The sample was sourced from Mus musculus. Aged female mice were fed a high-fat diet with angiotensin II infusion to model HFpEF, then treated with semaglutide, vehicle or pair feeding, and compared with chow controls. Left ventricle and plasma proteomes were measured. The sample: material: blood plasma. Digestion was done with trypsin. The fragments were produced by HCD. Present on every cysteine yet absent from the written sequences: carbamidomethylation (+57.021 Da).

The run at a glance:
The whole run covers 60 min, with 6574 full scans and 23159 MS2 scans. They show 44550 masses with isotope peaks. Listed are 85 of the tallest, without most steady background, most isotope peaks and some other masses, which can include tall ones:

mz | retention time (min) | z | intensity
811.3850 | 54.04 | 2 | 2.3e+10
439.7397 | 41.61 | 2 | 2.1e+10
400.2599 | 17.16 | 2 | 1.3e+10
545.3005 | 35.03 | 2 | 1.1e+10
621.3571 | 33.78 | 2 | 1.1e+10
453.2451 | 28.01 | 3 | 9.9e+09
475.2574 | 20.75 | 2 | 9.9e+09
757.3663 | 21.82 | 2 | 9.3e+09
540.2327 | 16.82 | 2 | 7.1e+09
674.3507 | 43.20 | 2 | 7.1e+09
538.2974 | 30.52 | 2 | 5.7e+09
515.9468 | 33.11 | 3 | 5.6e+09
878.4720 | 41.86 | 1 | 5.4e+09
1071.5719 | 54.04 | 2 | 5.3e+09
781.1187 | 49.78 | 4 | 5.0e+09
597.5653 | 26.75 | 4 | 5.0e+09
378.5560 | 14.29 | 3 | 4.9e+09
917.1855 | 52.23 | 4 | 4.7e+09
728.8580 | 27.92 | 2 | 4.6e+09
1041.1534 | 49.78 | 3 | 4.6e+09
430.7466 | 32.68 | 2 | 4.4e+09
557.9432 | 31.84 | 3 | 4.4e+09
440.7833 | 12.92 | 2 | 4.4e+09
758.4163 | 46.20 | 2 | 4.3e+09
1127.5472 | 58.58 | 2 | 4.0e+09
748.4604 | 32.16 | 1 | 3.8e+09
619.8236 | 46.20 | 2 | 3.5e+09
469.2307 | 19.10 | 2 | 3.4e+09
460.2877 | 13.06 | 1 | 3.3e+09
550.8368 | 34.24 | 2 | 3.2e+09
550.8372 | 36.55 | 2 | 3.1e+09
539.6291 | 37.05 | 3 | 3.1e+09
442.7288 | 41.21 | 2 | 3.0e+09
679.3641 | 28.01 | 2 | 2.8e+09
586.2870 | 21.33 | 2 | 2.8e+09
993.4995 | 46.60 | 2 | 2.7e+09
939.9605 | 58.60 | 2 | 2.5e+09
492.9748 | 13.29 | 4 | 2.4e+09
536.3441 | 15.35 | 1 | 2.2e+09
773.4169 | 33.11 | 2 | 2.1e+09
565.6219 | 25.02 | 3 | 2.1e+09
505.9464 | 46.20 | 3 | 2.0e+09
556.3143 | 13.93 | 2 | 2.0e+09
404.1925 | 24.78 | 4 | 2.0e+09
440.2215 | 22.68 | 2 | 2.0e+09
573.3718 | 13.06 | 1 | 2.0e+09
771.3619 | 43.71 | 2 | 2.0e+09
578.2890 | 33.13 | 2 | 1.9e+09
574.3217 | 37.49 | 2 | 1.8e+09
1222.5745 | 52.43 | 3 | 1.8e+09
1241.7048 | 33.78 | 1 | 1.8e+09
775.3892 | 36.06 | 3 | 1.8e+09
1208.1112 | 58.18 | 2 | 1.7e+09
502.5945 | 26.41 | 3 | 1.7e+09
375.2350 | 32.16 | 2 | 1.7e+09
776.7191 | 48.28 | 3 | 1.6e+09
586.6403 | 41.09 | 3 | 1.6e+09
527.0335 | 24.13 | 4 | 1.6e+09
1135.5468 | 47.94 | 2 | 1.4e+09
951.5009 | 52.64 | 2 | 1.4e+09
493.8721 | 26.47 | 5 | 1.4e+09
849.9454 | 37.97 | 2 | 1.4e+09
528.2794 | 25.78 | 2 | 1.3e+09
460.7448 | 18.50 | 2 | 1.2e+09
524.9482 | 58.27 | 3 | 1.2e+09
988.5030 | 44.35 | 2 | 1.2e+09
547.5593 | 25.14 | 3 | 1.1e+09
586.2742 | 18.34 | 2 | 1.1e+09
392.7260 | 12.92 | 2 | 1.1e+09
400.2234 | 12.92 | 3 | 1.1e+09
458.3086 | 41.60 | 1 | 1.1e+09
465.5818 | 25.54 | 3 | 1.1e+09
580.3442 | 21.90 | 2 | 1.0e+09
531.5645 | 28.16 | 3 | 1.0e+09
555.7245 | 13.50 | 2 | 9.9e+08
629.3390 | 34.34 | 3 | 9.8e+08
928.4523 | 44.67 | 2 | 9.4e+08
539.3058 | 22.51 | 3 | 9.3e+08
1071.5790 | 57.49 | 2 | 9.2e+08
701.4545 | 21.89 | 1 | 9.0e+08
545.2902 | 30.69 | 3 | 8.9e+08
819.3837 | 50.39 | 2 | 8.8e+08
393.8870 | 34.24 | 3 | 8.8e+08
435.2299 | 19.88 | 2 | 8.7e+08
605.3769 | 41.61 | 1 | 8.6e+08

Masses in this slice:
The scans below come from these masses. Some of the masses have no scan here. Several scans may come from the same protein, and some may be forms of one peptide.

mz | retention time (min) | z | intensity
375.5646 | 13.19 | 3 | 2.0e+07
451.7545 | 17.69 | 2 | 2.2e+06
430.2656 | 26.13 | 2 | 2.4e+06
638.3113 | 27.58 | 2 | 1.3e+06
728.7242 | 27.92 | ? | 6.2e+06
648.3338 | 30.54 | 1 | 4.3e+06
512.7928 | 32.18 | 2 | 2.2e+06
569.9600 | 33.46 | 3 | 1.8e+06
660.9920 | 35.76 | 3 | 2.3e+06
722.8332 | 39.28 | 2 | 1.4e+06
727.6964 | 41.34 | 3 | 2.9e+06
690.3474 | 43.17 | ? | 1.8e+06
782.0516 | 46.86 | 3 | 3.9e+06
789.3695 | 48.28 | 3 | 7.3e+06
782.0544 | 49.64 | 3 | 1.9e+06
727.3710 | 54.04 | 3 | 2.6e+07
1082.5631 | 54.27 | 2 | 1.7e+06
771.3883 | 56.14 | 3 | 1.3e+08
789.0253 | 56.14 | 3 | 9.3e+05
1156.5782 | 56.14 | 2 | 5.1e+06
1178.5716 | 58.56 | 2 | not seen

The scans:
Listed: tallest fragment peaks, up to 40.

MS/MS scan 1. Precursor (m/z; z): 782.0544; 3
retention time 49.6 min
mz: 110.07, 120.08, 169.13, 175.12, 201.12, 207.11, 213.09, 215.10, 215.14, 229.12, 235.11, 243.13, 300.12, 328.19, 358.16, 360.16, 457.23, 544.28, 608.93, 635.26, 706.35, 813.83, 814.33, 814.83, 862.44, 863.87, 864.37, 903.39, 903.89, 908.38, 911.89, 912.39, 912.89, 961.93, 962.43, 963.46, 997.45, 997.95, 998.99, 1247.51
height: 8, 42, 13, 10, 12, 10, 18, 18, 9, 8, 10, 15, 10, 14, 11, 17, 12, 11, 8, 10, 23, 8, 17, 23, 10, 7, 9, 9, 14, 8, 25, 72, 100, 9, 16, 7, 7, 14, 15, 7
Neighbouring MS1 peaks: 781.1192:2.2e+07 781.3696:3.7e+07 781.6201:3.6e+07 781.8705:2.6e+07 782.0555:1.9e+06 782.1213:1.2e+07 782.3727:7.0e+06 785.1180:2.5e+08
Assignments: y6 (706.35) | y14^2+ (862.44) | y16^2+ +SD (963.46) | y17^2+ +A (998.99) | b2 +FS (235.11) | a2 (207.11) | immonium F (120.08)
Proposed sequence: FSIASDYRLEEDVLPEM[Dioxidation]GIK, outside chance
From: Serine (or cysteine) peptidase inhibitor, clade A, member 3K (Serpina3k, A0A0R4J0I1), if the peptide is right

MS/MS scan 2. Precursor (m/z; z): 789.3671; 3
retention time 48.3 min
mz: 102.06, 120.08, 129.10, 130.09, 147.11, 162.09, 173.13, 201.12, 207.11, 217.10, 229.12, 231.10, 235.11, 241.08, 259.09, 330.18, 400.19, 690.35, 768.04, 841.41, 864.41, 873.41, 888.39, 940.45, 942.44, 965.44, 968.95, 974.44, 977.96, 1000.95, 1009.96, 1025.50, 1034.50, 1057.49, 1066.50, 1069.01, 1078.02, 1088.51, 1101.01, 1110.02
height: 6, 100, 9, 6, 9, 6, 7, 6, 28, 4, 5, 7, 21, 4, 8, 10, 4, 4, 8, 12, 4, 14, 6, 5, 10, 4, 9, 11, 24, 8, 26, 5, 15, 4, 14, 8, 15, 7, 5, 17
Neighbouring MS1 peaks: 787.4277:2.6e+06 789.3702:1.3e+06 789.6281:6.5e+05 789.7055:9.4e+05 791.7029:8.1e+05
Assignments: y1 +K (147.11) | y14^2+ (873.41) | y16^2+ +SD (974.44) | y17^2+ +A (1009.96) | y18^2+ +I (1066.50) | y19^2+ +S (1110.02) | b2 +FS (235.11) | b8 (940.45) | y1-H2O (129.10) | y1-NH3 (130.09) | y14-CH4SO^2+ (841.41) | y14-H2O^2+ (864.41) | y16-CH4SO^2+ (942.44) | y16-H2O^2+ (965.44) | y17-CH4SO^2+ (977.96) | y17-H2O^2+ (1000.95) | y18-CH4SO^2+ (1034.50) | y18-H2O^2+ (1057.49) | y19-CH4SO^2+ (1078.02) | y19-H2O^2+ (1101.01) | b2-H2O (217.10) | b3-H2O (330.18) | a2 (207.11) | p-CH4SO^3+ (768.04) | int(SI-CO) (173.13) | int(SI) (201.12) | int(EE-CO) (231.10) | int(EE-H2O) (241.08) | int(EE) (259.09) | immonium E (102.06) | immonium F (120.08)
Proposed sequence: FSIASDYRLEEDVLPEM[Oxidation]GIK with a calcium ion in place of two protons (+37.947 Da); the site is not settled, outside chance
From: Serine (or cysteine) peptidase inhibitor, clade A, member 3K (Serpina3k, A0A0R4J0I1), if the peptide is right

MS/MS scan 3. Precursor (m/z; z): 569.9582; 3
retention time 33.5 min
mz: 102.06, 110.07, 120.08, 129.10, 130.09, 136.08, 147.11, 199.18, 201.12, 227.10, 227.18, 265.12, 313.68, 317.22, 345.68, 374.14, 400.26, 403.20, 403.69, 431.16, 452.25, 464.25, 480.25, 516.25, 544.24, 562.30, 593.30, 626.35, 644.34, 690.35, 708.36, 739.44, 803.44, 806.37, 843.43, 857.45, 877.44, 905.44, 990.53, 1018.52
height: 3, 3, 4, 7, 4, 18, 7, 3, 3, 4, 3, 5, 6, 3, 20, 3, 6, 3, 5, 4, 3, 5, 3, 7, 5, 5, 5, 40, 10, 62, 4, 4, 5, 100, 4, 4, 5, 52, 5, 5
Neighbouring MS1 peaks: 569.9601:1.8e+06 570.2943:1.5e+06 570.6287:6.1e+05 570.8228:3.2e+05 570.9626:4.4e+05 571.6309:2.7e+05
Assignments: y1 +K (147.11) | y3 +GI (317.22) | y4 +M[Oxidation] (464.25) | y5 +E (593.30) | y6 +P (690.35) | y6^2+ (345.68) | y7 +L (803.44) | b4 (562.30) | b6 +ED (806.37) | b6^2+ (403.69) | b7 +V (905.44) | b8 +L (1018.52) | y1-H2O (129.10) | y1-NH3 (130.09) | y4-CH4SO (400.26) | y6-CH4SO (626.35) | y6-CH4SO^2+ (313.68) | y7-CH4SO (739.44) | a7 (877.44) | a8 (990.53) | int(PE) (227.10) | int(PEM[Oxidation]) (374.14) | int(PEM[Oxidation]G) (431.16) | int(PEM[Oxidation]GI) (544.24) | immonium E (102.06) | immonium Y (136.08)
Proposed sequence: YRLEEDVLPEM[Oxidation]GIK, secure
From: Serine (or cysteine) peptidase inhibitor, clade A, member 3K (Serpina3k, A0A0R4J0I1)

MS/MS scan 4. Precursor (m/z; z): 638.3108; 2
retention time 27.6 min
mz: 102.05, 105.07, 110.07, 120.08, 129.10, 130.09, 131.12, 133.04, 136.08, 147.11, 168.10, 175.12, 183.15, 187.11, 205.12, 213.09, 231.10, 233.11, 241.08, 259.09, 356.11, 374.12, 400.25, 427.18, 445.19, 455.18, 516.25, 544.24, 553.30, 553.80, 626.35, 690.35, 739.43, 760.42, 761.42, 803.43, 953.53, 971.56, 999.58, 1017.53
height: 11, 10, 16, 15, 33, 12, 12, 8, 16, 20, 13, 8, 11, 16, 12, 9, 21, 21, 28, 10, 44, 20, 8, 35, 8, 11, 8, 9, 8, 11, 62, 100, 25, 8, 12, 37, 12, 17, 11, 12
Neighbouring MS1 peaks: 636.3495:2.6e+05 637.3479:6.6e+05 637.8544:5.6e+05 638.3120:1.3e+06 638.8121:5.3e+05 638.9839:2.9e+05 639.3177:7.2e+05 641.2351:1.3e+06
Against scan 3, this peptide measures about 432.25 Da lighter. Recurring here: that scan's y1, y6 and y7. Moved by the same mass: scan 3's b6 to 374.12 (b3 here).
Assignments: y1 +K (147.11) | y6 (690.35) | y7 +L (803.43) | y9 +DV (1017.53) | b2 +EE (259.09) | b3 +D (374.12) | y1-H2O (129.10) | y1-NH3 (130.09) | y4-CH4SO (400.25) | y6-CH4SO (626.35) | y7-CH4SO (739.43) | y9-CH4SO (953.53) | b2-H2O (241.08) | b3-H2O (356.11) | b4-H2O (455.18) | a1 (102.05) | a2 (231.10) | int(PEM[Oxidation]GI) (544.24)
Proposed sequence: EEDVLPEM[Oxidation]GIK, probable / EEDVLP[Oxidation]EMGIK, outside chance
From: Serine (or cysteine) peptidase inhibitor, clade A, member 3K (Serpina3k, A0A0R4J0I1)

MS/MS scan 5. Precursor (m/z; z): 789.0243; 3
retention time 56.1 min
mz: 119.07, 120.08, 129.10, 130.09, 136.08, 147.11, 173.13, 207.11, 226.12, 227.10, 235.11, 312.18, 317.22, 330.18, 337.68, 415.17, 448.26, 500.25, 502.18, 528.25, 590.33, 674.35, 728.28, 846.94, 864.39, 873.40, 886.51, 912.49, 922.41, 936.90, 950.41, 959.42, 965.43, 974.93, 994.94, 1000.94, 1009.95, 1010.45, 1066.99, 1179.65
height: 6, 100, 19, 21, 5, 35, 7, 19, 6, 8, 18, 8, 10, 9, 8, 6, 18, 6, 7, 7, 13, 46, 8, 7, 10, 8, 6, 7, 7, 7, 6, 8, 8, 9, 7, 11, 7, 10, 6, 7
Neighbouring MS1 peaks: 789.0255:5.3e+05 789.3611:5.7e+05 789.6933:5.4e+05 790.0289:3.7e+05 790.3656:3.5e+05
Assignments: y1 +K (147.11) | y3 +GI (317.22) | y4 +M (448.26) | y6 +PE (674.35) | y6^2+ (337.68) | y8 +VL (886.51) | b2 +FS (235.11) | y1-H2O (129.10) | y1-NH3 (130.09) | b3-H2O (330.18) | b16-H2O^2+ (950.41) | a2 (207.11) | int(PE) (227.10) | int(PEMG) (415.17) | int(PEMGI) (528.25) | immonium F (120.08) | immonium Y (136.08)
Proposed sequence: FSIASDYRLEEDVLPEMGIK, carrying an iron(III) ion in place of three protons (+52.911 Da) at an undetermined site, uncertain
From: Serine (or cysteine) peptidase inhibitor, clade A, member 3K (Serpina3k, A0A0R4J0I1), if the peptide is right

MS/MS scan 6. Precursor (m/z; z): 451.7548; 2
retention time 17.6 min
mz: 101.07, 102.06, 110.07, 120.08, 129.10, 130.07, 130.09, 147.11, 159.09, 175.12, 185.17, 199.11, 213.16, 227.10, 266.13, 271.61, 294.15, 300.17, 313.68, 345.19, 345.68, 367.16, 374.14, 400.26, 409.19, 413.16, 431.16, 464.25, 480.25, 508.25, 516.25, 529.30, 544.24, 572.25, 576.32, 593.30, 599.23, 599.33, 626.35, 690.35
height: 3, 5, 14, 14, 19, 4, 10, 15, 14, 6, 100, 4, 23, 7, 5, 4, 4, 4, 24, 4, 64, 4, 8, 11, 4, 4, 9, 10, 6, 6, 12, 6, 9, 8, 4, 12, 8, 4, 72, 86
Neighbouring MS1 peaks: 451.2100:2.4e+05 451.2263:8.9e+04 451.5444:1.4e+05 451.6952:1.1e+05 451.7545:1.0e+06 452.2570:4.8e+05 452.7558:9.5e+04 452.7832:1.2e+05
Relative to scan 3, the neutral mass is about 805.36 Da lighter. Recurring here: that scan's y1, y4, y5, y6 and y6^2+. Moved by the same mass: that scan's b8 to 213.16 (b2 here).
Assignments: y1 +K (147.11) | y4 +M[Oxidation]GI (464.25) | y5 +E (593.30) | y6 +P (690.35) | y6^2+ (345.68) | b2 +VL (213.16) | y1-H2O (129.10) | y1-NH3 (130.09) | y4-CH4SO (400.26) | y5-CH4SO (529.30) | y6-CH4SO (626.35) | y6-CH4SO^2+ (313.68) | a2 (185.17) | int(PE-CO) (199.11) | int(PE) (227.10) | int(PEM[Oxidation]) (374.14) | int(PEM[Oxidation]G) (431.16) | int(PEM[Oxidation]GI) (544.24) | immonium E (102.06)
Proposed sequence: VLPEM[Oxidation]GIK, secure
From: Serine (or cysteine) peptidase inhibitor, clade A, member 3K (Serpina3k, A0A0R4J0I1)

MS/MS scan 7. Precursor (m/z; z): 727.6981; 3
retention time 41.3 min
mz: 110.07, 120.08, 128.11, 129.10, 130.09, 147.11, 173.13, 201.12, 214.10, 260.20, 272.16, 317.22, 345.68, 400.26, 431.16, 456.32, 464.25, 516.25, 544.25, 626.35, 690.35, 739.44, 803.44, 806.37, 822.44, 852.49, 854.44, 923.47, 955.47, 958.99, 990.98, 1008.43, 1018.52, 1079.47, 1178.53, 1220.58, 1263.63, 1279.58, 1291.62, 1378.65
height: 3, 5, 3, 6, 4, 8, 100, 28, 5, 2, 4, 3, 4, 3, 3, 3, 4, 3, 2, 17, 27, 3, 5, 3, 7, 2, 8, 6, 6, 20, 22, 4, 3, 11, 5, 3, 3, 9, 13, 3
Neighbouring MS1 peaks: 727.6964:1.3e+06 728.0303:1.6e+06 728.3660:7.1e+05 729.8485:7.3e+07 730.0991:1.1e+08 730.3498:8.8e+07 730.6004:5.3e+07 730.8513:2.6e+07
Relative to scan 3, the neutral mass is about 473.22 Da heavier. The peaks in common include scan 3's y1, y3, y4, y6, y6^2+ and y7. Moved by the same mass: that scan's b6 to 1279.58 (b11 here), b7 to 1378.65 (b12 here).
Assignments: y1 +K (147.11) | y2 +I (260.20) | y3 +G (317.22) | y4 +M[Oxidation] (464.25) | y6 +PE (690.35) | y6^2+ (345.68) | y7 +L (803.44) | y14^2+ (854.44) | y16^2+ +SD (955.47) | y17^2+ +A (990.98) | b2 +SI (201.12) | b3 +A (272.16) | b11 (1279.58) | b12 +V (1378.65) | y1-H2O (129.10) | y1-NH3 (130.09) | y4-CH4SO (400.26) | y6-CH4SO (626.35) | y7-CH4SO (739.44) | y14-CH4SO^2+ (822.44) | y16-CH4SO^2+ (923.47) | y17-CH4SO^2+ (958.99) | a2 (173.13) | int(PEM[Oxidation]G) (431.16) | int(PEM[Oxidation]GI) (544.25)
Proposed sequence: SIASDYRLEEDVLPEM[Oxidation]GIK, secure
From: Serine (or cysteine) peptidase inhibitor, clade A, member 3K (Serpina3k, A0A0R4J0I1)

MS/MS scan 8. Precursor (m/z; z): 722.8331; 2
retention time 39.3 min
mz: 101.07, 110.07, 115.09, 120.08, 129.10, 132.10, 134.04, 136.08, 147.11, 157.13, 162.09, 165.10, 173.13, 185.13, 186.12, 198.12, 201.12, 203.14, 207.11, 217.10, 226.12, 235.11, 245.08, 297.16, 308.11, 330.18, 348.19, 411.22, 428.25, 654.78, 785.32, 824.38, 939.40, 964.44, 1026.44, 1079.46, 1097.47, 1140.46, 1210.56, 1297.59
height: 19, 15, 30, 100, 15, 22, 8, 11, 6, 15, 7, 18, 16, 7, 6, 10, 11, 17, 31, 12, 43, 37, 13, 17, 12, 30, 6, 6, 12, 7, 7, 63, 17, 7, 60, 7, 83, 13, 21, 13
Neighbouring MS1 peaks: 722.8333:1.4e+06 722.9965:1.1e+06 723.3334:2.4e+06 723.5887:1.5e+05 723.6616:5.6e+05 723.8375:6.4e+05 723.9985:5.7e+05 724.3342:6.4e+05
Assignments: y1 +D (134.04) | y6 (824.38) | y7 +D (939.40) | y8 +S (1026.44) | y9 +A (1097.47) | y10 +I (1210.56) | y11 +S (1297.59) | b2 +FS (235.11) | b3 +I (348.19) | y2-H2O (245.08) | y9-H2O (1079.46) | b2-H2O (217.10) | b3-H2O (330.18) | a2 (207.11) | int(IA-CO) (157.13) | int(SI-CO) (173.13) | int(IA) (185.13) | int(SI) (201.12) | immonium F (120.08) | immonium Y (136.08)
Proposed sequence: FSIASDYRLEED, secure
From: Serine (or cysteine) peptidase inhibitor, clade A, member 3K (Serpina3k, A0A0R4J0I1)

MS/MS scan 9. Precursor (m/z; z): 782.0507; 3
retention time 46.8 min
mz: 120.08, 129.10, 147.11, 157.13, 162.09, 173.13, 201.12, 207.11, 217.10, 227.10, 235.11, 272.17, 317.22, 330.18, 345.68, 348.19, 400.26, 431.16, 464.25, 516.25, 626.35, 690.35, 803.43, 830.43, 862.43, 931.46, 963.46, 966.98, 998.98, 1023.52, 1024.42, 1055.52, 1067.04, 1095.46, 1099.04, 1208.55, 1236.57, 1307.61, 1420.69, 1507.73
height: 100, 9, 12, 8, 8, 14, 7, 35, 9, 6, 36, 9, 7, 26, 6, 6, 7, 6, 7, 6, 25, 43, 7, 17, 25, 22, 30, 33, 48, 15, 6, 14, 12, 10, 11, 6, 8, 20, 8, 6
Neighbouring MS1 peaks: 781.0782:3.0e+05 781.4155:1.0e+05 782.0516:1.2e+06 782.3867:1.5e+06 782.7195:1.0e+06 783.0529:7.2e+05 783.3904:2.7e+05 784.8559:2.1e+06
Assignments: no ion series assigned
Proposed sequence: no reliable match

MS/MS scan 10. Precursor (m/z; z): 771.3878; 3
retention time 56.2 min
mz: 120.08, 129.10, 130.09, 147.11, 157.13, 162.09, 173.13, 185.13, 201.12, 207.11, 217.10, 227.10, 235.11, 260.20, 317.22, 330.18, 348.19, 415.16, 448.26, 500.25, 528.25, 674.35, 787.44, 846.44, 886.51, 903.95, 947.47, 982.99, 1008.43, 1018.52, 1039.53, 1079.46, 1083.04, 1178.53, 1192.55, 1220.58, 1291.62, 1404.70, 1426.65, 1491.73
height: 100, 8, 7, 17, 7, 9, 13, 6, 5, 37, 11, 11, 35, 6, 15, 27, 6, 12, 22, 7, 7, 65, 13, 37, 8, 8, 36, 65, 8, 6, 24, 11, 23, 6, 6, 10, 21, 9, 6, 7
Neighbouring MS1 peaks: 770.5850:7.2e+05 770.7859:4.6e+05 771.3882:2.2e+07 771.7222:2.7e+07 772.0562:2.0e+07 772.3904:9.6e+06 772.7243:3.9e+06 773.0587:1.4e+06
Relative to scan 7, the neutral mass is about 131.07 Da heavier. The peaks in common include scan 7's y1, y2 and y3.
Assignments: y1 +K (147.11) | y2 +I (260.20) | y3 +G (317.22) | y4 +M (448.26) | y6 +PE (674.35) | y7 +L (787.44) | y8 +V (886.51) | y14^2+ (846.44) | y15^2+ +D (903.95) | y16^2+ +S (947.47) | y17^2+ +A (982.99) | y18^2+ +I (1039.53) | y19^2+ +S (1083.04) | b2 +FS (235.11) | b3 +I (348.19) | b12 (1426.65) | y1-H2O (129.10) | y1-NH3 (130.09) | b2-H2O (217.10) | b3-H2O (330.18) | a2 (207.11) | int(IA-CO) (157.13) | int(SI-CO) (173.13) | int(IA) (185.13) | int(SI) (201.12) | int(PE) (227.10) | int(PEMG) (415.16) | int(PEMGI) (528.25) | immonium F (120.08)
Proposed sequence: FSIASDYRLEEDVLPEMGIK, secure
From: Serine (or cysteine) peptidase inhibitor, clade A, member 3K (Serpina3k, A0A0R4J0I1)

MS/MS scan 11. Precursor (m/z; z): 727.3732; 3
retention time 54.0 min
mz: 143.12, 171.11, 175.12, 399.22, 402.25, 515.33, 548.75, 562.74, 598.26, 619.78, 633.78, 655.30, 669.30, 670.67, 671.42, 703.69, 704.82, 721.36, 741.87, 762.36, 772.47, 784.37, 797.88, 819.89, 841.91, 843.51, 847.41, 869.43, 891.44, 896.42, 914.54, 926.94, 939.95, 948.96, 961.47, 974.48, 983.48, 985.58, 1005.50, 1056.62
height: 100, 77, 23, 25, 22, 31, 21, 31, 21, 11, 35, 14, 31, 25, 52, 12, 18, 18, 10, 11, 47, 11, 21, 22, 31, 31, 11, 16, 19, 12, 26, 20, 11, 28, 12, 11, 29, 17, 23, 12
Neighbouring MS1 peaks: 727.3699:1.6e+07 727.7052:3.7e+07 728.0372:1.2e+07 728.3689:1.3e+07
Assignments: y1 +R (175.12) | y4 +GGI (402.25) | y5 +I (515.33) | y7 +GV (671.42) | y8 +T (772.47) | y9 +A (843.51) | y10 +A (914.54) | y11 +A (985.58) | y12 +A (1056.62) | y16^2+ (741.87) | y18^2+ +AE (841.91) | y19^2+ +V (891.44) | y20^2+ +D (948.96) | y21^2+ +L (1005.50) | y21^3+ (670.67) | y22^3+ +V (703.69) | b2 +AV (171.11) | b4 +LD (399.22) | y17-NH3^2+ (797.88) | y20-H2O^2+ (939.95) | a2 (143.12) | p-H2O^3+ (721.36)
Proposed sequence: AVLDVAETGTEAAAATGVIGGIR plus a potassium ion in place of a proton (+37.956 Da), site not determined, probable
From: Serine (or cysteine) peptidase inhibitor, clade A, member 3K (Serpina3k, A0A0R4J0I1)

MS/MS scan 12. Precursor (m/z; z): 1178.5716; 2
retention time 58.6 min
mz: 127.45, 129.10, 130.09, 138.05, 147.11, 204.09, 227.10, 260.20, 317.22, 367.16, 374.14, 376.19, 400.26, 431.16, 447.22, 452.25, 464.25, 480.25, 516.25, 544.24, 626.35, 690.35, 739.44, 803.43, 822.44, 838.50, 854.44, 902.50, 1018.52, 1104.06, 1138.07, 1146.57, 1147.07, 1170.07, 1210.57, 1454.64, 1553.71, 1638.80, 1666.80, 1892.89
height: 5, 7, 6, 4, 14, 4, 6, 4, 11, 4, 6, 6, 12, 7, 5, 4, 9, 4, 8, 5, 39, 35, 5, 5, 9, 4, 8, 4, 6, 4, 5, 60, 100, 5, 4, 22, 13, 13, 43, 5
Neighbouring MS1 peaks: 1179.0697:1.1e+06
Relative to scan 10, the neutral mass is about 43.99 Da heavier. Recurring here: scan 10's y1, y2 and y3.
Assignments: y1 +K (147.11) | y2 +I (260.20) | y3 +G (317.22) | y4 +M[Oxidation] (464.25) | y6 +PE (690.35) | y7 +L (803.43) | y8 +V (902.50) | y10 +ED (1146.57) | y14^2+ (854.44) | b3 +[Formyl]-FSI (376.19) | b4 +A (447.22) | b10 (1210.57) | b12 +ED (1454.64) | b13 +V (1553.71) | b14 +L (1666.80) | b16 +PE (1892.89) | y1-H2O (129.10) | y1-NH3 (130.09) | y4-CH4SO (400.26) | y6-CH4SO (626.35) | y7-CH4SO (739.44) | y8-CH4SO (838.50) | y14-CH4SO^2+ (822.44) | b5-H2O (516.25) | a14 (1638.80) | p-NH3^2+ (1170.07) | int(PE) (227.10) | int(PEM[Oxidation]) (374.14) | int(PEM[Oxidation]G) (431.16) | int(PEM[Oxidation]GI) (544.24)
Proposed sequence: [Formyl]-FSIASDYRLEEDVLPEM[Oxidation]GIK, favoured / FS[Formyl]IASDYRLEEDVLPEM[Oxidation]GIK, outside chance
From: Serine (or cysteine) peptidase inhibitor, clade A, member 3K (Serpina3k, A0A0R4J0I1)

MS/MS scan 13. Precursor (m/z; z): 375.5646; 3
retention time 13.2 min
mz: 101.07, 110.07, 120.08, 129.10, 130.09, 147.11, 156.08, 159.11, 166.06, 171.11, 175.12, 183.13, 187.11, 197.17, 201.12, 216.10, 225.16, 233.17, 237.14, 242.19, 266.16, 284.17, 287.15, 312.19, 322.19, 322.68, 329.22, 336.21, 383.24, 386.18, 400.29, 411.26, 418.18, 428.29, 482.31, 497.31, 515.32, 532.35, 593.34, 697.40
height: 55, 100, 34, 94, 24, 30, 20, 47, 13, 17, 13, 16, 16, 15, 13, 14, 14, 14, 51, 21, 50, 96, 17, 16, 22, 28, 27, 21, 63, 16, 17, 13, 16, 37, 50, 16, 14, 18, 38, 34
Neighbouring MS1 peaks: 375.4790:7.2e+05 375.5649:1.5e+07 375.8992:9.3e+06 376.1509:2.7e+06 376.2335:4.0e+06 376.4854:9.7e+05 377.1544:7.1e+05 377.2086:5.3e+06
Assignments: y1 +K (147.11) | y2 +H (284.17) | y3 +V (383.24) | y4 +V (482.31) | y6 +SQ (697.40) | b2 +KL (242.19) | b3 +S (329.22) | b4 +V (428.29) | b5 +S (515.32) | y1-H2O (129.10) | y1-NH3 (130.09) | y2-H2O (266.16) | y5-NH3 (593.34) | b2-NH3 (225.16) | b3-NH3 (312.19) | b4-NH3 (411.26) | b5-H2O (497.31) | a4 (400.29) | int(SV-CO) (159.11) | int(SV) (187.11) | int(LS) (201.12) | int(SQ) (216.10) | int(VH) (237.14) | int(VVH) (336.21) | immonium Q (101.07) | immonium H (110.07)
Proposed sequence: KLSVSQVVHK, secure
From: Serine (or cysteine) peptidase inhibitor, clade A, member 3K (Serpina3k, A0A0R4J0I1)

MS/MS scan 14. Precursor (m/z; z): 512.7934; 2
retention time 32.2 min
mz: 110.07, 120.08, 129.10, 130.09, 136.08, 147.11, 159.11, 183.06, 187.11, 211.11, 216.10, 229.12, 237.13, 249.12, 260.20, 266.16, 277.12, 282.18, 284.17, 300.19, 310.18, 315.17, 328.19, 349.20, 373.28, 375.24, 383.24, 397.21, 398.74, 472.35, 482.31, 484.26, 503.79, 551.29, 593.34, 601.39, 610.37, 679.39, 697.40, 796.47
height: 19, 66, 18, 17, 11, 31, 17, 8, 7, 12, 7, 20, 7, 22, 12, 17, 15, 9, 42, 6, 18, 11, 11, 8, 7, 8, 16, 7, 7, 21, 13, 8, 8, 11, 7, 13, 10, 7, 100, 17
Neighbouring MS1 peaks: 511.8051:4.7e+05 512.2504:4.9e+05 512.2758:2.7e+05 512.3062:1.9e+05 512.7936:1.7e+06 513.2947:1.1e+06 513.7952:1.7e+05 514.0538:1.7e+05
Relative to scan 13, this peptide measures about 100.10 Da lighter. Recurring here: that scan's y1, y2, y3, y4 and y6. Shifted by that mass: scan 13's b3 to 229.12 (b2 here), b4 to 328.19 (b3 here).
Assignments: y1 +K (147.11) | y2 +H (284.17) | y3 +V (383.24) | y4 +V (482.31) | y5 +Q (610.37) | y6 +S (697.40) | y6^2+ (349.20) | y7 +V (796.47) | y7^2+ (398.74) | b2 +[Formyl]-LS (229.12) | b3 +V (328.19) | y1-H2O (129.10) | y1-NH3 (130.09) | y2-H2O (266.16) | y5-NH3 (593.34) | y6-H2O (679.39) | b2-H2O (211.11) | b3-H2O (310.18) | b4-H2O (397.21) | a3 (300.19) | p-H2O^2+ (503.79) | int(SV-CO) (159.11) | int(SV) (187.11) | int(SQ) (216.10) | int(VH) (237.13) | int(VSQ) (315.17) | immonium H (110.07)
Proposed sequence: [Formyl]-LSVSQVVHK, favoured / LS[Formyl]VSQVVHK, outside chance
From: Serine (or cysteine) peptidase inhibitor, clade A, member 3K (Serpina3k, A0A0R4J0I1) (or a close relative)

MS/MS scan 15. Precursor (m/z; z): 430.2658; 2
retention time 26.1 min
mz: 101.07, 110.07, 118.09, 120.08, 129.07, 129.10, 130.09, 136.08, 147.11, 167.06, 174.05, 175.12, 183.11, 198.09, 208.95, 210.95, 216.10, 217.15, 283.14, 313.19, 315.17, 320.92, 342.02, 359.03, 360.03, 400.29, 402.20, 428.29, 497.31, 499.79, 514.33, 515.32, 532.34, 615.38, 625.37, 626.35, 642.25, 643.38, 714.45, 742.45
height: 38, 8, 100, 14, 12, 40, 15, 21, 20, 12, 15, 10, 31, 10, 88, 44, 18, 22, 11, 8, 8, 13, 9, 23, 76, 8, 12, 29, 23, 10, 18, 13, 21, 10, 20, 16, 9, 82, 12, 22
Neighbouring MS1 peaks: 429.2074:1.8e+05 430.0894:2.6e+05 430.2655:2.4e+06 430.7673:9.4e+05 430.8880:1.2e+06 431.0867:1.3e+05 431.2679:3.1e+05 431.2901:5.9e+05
Compared with scan 13, this peptide measures about 265.15 Da lighter. Shared peaks include that scan's b4 and b5. Moved by the same mass: scan 13's y3 to 118.09 (y1 here), y4 to 217.15 (y2 here).
Assignments: y1 +V (118.09) | y2 +V (217.15) | b4 (428.29) | b5 +S (515.32) | b6 +Q (643.38) | b7 +V (742.45) | b5-H2O (497.31) | b6-H2O (625.37) | b6-NH3 (626.35) | b6-H2O^2+ (313.19) | a4 (400.29) | a6 (615.38) | a7 (714.45) | int(VSQ) (315.17) | int(SVSQ) (402.20) | immonium Q (101.07)
Proposed sequence: KLSVSQVV, secure
From: Serine (or cysteine) peptidase inhibitor, clade A, member 3K (Serpina3k, A0A0R4J0I1)

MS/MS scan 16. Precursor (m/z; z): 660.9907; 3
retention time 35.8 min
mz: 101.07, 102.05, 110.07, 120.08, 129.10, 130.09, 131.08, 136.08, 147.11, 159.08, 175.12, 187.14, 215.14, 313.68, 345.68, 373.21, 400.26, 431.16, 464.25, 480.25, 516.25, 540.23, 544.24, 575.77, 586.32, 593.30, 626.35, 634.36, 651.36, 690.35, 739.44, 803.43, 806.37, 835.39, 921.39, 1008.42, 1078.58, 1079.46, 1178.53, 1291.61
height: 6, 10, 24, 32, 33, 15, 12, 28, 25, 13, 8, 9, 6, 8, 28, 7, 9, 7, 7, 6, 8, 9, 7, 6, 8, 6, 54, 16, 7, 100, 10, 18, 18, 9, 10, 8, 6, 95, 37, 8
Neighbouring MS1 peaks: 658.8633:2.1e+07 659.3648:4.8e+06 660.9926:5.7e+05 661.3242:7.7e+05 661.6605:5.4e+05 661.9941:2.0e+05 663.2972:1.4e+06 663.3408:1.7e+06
Relative to scan 7, this peptide measures about 200.12 Da lighter. Recurring here: that scan's y1, y4, y6, y6^2+ and y7. Shifted by that mass: scan 7's b11 to 1079.46 (b9 here), b12 to 1178.53 (b10 here).
Assignments: y1 +K (147.11) | y4 +M[Oxidation]GI (464.25) | y5 +E (593.30) | y6 +P (690.35) | y6^2+ (345.68) | y7 +L (803.43) | b2 +AS (159.08) | b7 (835.39) | b9 +ED (1079.46) | b9^2+ (540.23) | b10 +V (1178.53) | b11 +L (1291.61) | y1-H2O (129.10) | y1-NH3 (130.09) | y4-CH4SO (400.26) | y6-CH4SO (626.35) | y6-CH4SO^2+ (313.68) | y7-CH4SO (739.44) | a2 (131.08) | int(PEM[Oxidation]G) (431.16) | int(PEM[Oxidation]GI) (544.24) | immonium E (102.05) | immonium Y (136.08)
Proposed sequence: ASDYRLEEDVLPEM[Oxidation]GIK, secure
From: Serine (or cysteine) peptidase inhibitor, clade A, member 3K (Serpina3k, A0A0R4J0I1)

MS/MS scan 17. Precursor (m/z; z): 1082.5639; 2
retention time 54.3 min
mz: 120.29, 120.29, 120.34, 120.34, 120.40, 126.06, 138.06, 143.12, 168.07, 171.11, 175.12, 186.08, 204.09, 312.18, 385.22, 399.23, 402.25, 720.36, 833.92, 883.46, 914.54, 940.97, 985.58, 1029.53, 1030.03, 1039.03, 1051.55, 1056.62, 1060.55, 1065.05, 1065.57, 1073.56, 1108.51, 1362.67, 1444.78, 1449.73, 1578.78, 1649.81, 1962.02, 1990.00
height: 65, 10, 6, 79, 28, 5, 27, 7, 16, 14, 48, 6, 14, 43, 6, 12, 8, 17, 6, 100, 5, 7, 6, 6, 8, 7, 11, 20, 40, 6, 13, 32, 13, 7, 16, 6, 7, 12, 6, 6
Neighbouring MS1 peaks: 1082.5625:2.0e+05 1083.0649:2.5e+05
Assignments: no ion series assigned
Proposed sequence: not identified

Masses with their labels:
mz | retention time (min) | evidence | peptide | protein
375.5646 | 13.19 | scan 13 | KLSVSQVVHK | Serpina3k
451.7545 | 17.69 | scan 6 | VLPEM[Oxidation]GIK | Serpina3k
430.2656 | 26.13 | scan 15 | KLSVSQVV | Serpina3k
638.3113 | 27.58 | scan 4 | EEDVLPEM[Oxidation]GIK (site uncertain) | Serpina3k
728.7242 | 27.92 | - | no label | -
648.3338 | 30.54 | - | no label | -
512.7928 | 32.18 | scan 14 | [Formyl]-LSVSQVVHK (site uncertain) | Serpina3k (or a close relative)
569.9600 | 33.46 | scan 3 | YRLEEDVLPEM[Oxidation]GIK | Serpina3k
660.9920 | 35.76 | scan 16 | ASDYRLEEDVLPEM[Oxidation]GIK | Serpina3k
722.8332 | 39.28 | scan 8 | FSIASDYRLEED | Serpina3k
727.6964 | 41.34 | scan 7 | SIASDYRLEEDVLPEM[Oxidation]GIK | Serpina3k
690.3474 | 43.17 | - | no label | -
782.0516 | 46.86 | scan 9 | no label | -
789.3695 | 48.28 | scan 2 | FSIASDYRLEEDVLPEM[Oxidation]GIK + a calcium ion in place of two protons (+37.947 Da) (site open) (only a guess) | Serpina3k, if the peptide is right
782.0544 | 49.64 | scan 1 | FSIASDYRLEEDVLPEM[Dioxidation]GIK (only a guess) | Serpina3k, if the peptide is right
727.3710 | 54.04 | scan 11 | AVLDVAETGTEAAAATGVIGGIR, carrying a potassium ion in place of a proton (+37.956 Da) at an undetermined site | Serpina3k
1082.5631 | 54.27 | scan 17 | no label | -
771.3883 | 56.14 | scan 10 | FSIASDYRLEEDVLPEMGIK | Serpina3k
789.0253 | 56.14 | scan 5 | FSIASDYRLEEDVLPEMGIK and an iron(III) ion in place of three protons (+52.911 Da), position not fixed by the fragments (only a guess) | Serpina3k, if the peptide is right
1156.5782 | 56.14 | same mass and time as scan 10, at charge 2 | FSIASDYRLEEDVLPEMGIK | Serpina3k
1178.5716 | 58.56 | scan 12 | [Formyl]-FSIASDYRLEEDVLPEM[Oxidation]GIK (site uncertain) | Serpina3k

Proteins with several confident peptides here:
- Scans 3, 4, 6, 7, 8, 10, 11, 12, 13, 14, 15 and 16: 11 peptides of Serine (or cysteine) peptidase inhibitor, clade A, member 3K (Serpina3k, A0A0R4J0I1). These scans cover residues 315-334 and 351-383 of its 418 residues. 1 of the peptides could also come from a close relative. Scans 1, 2 and 5 may belong here too.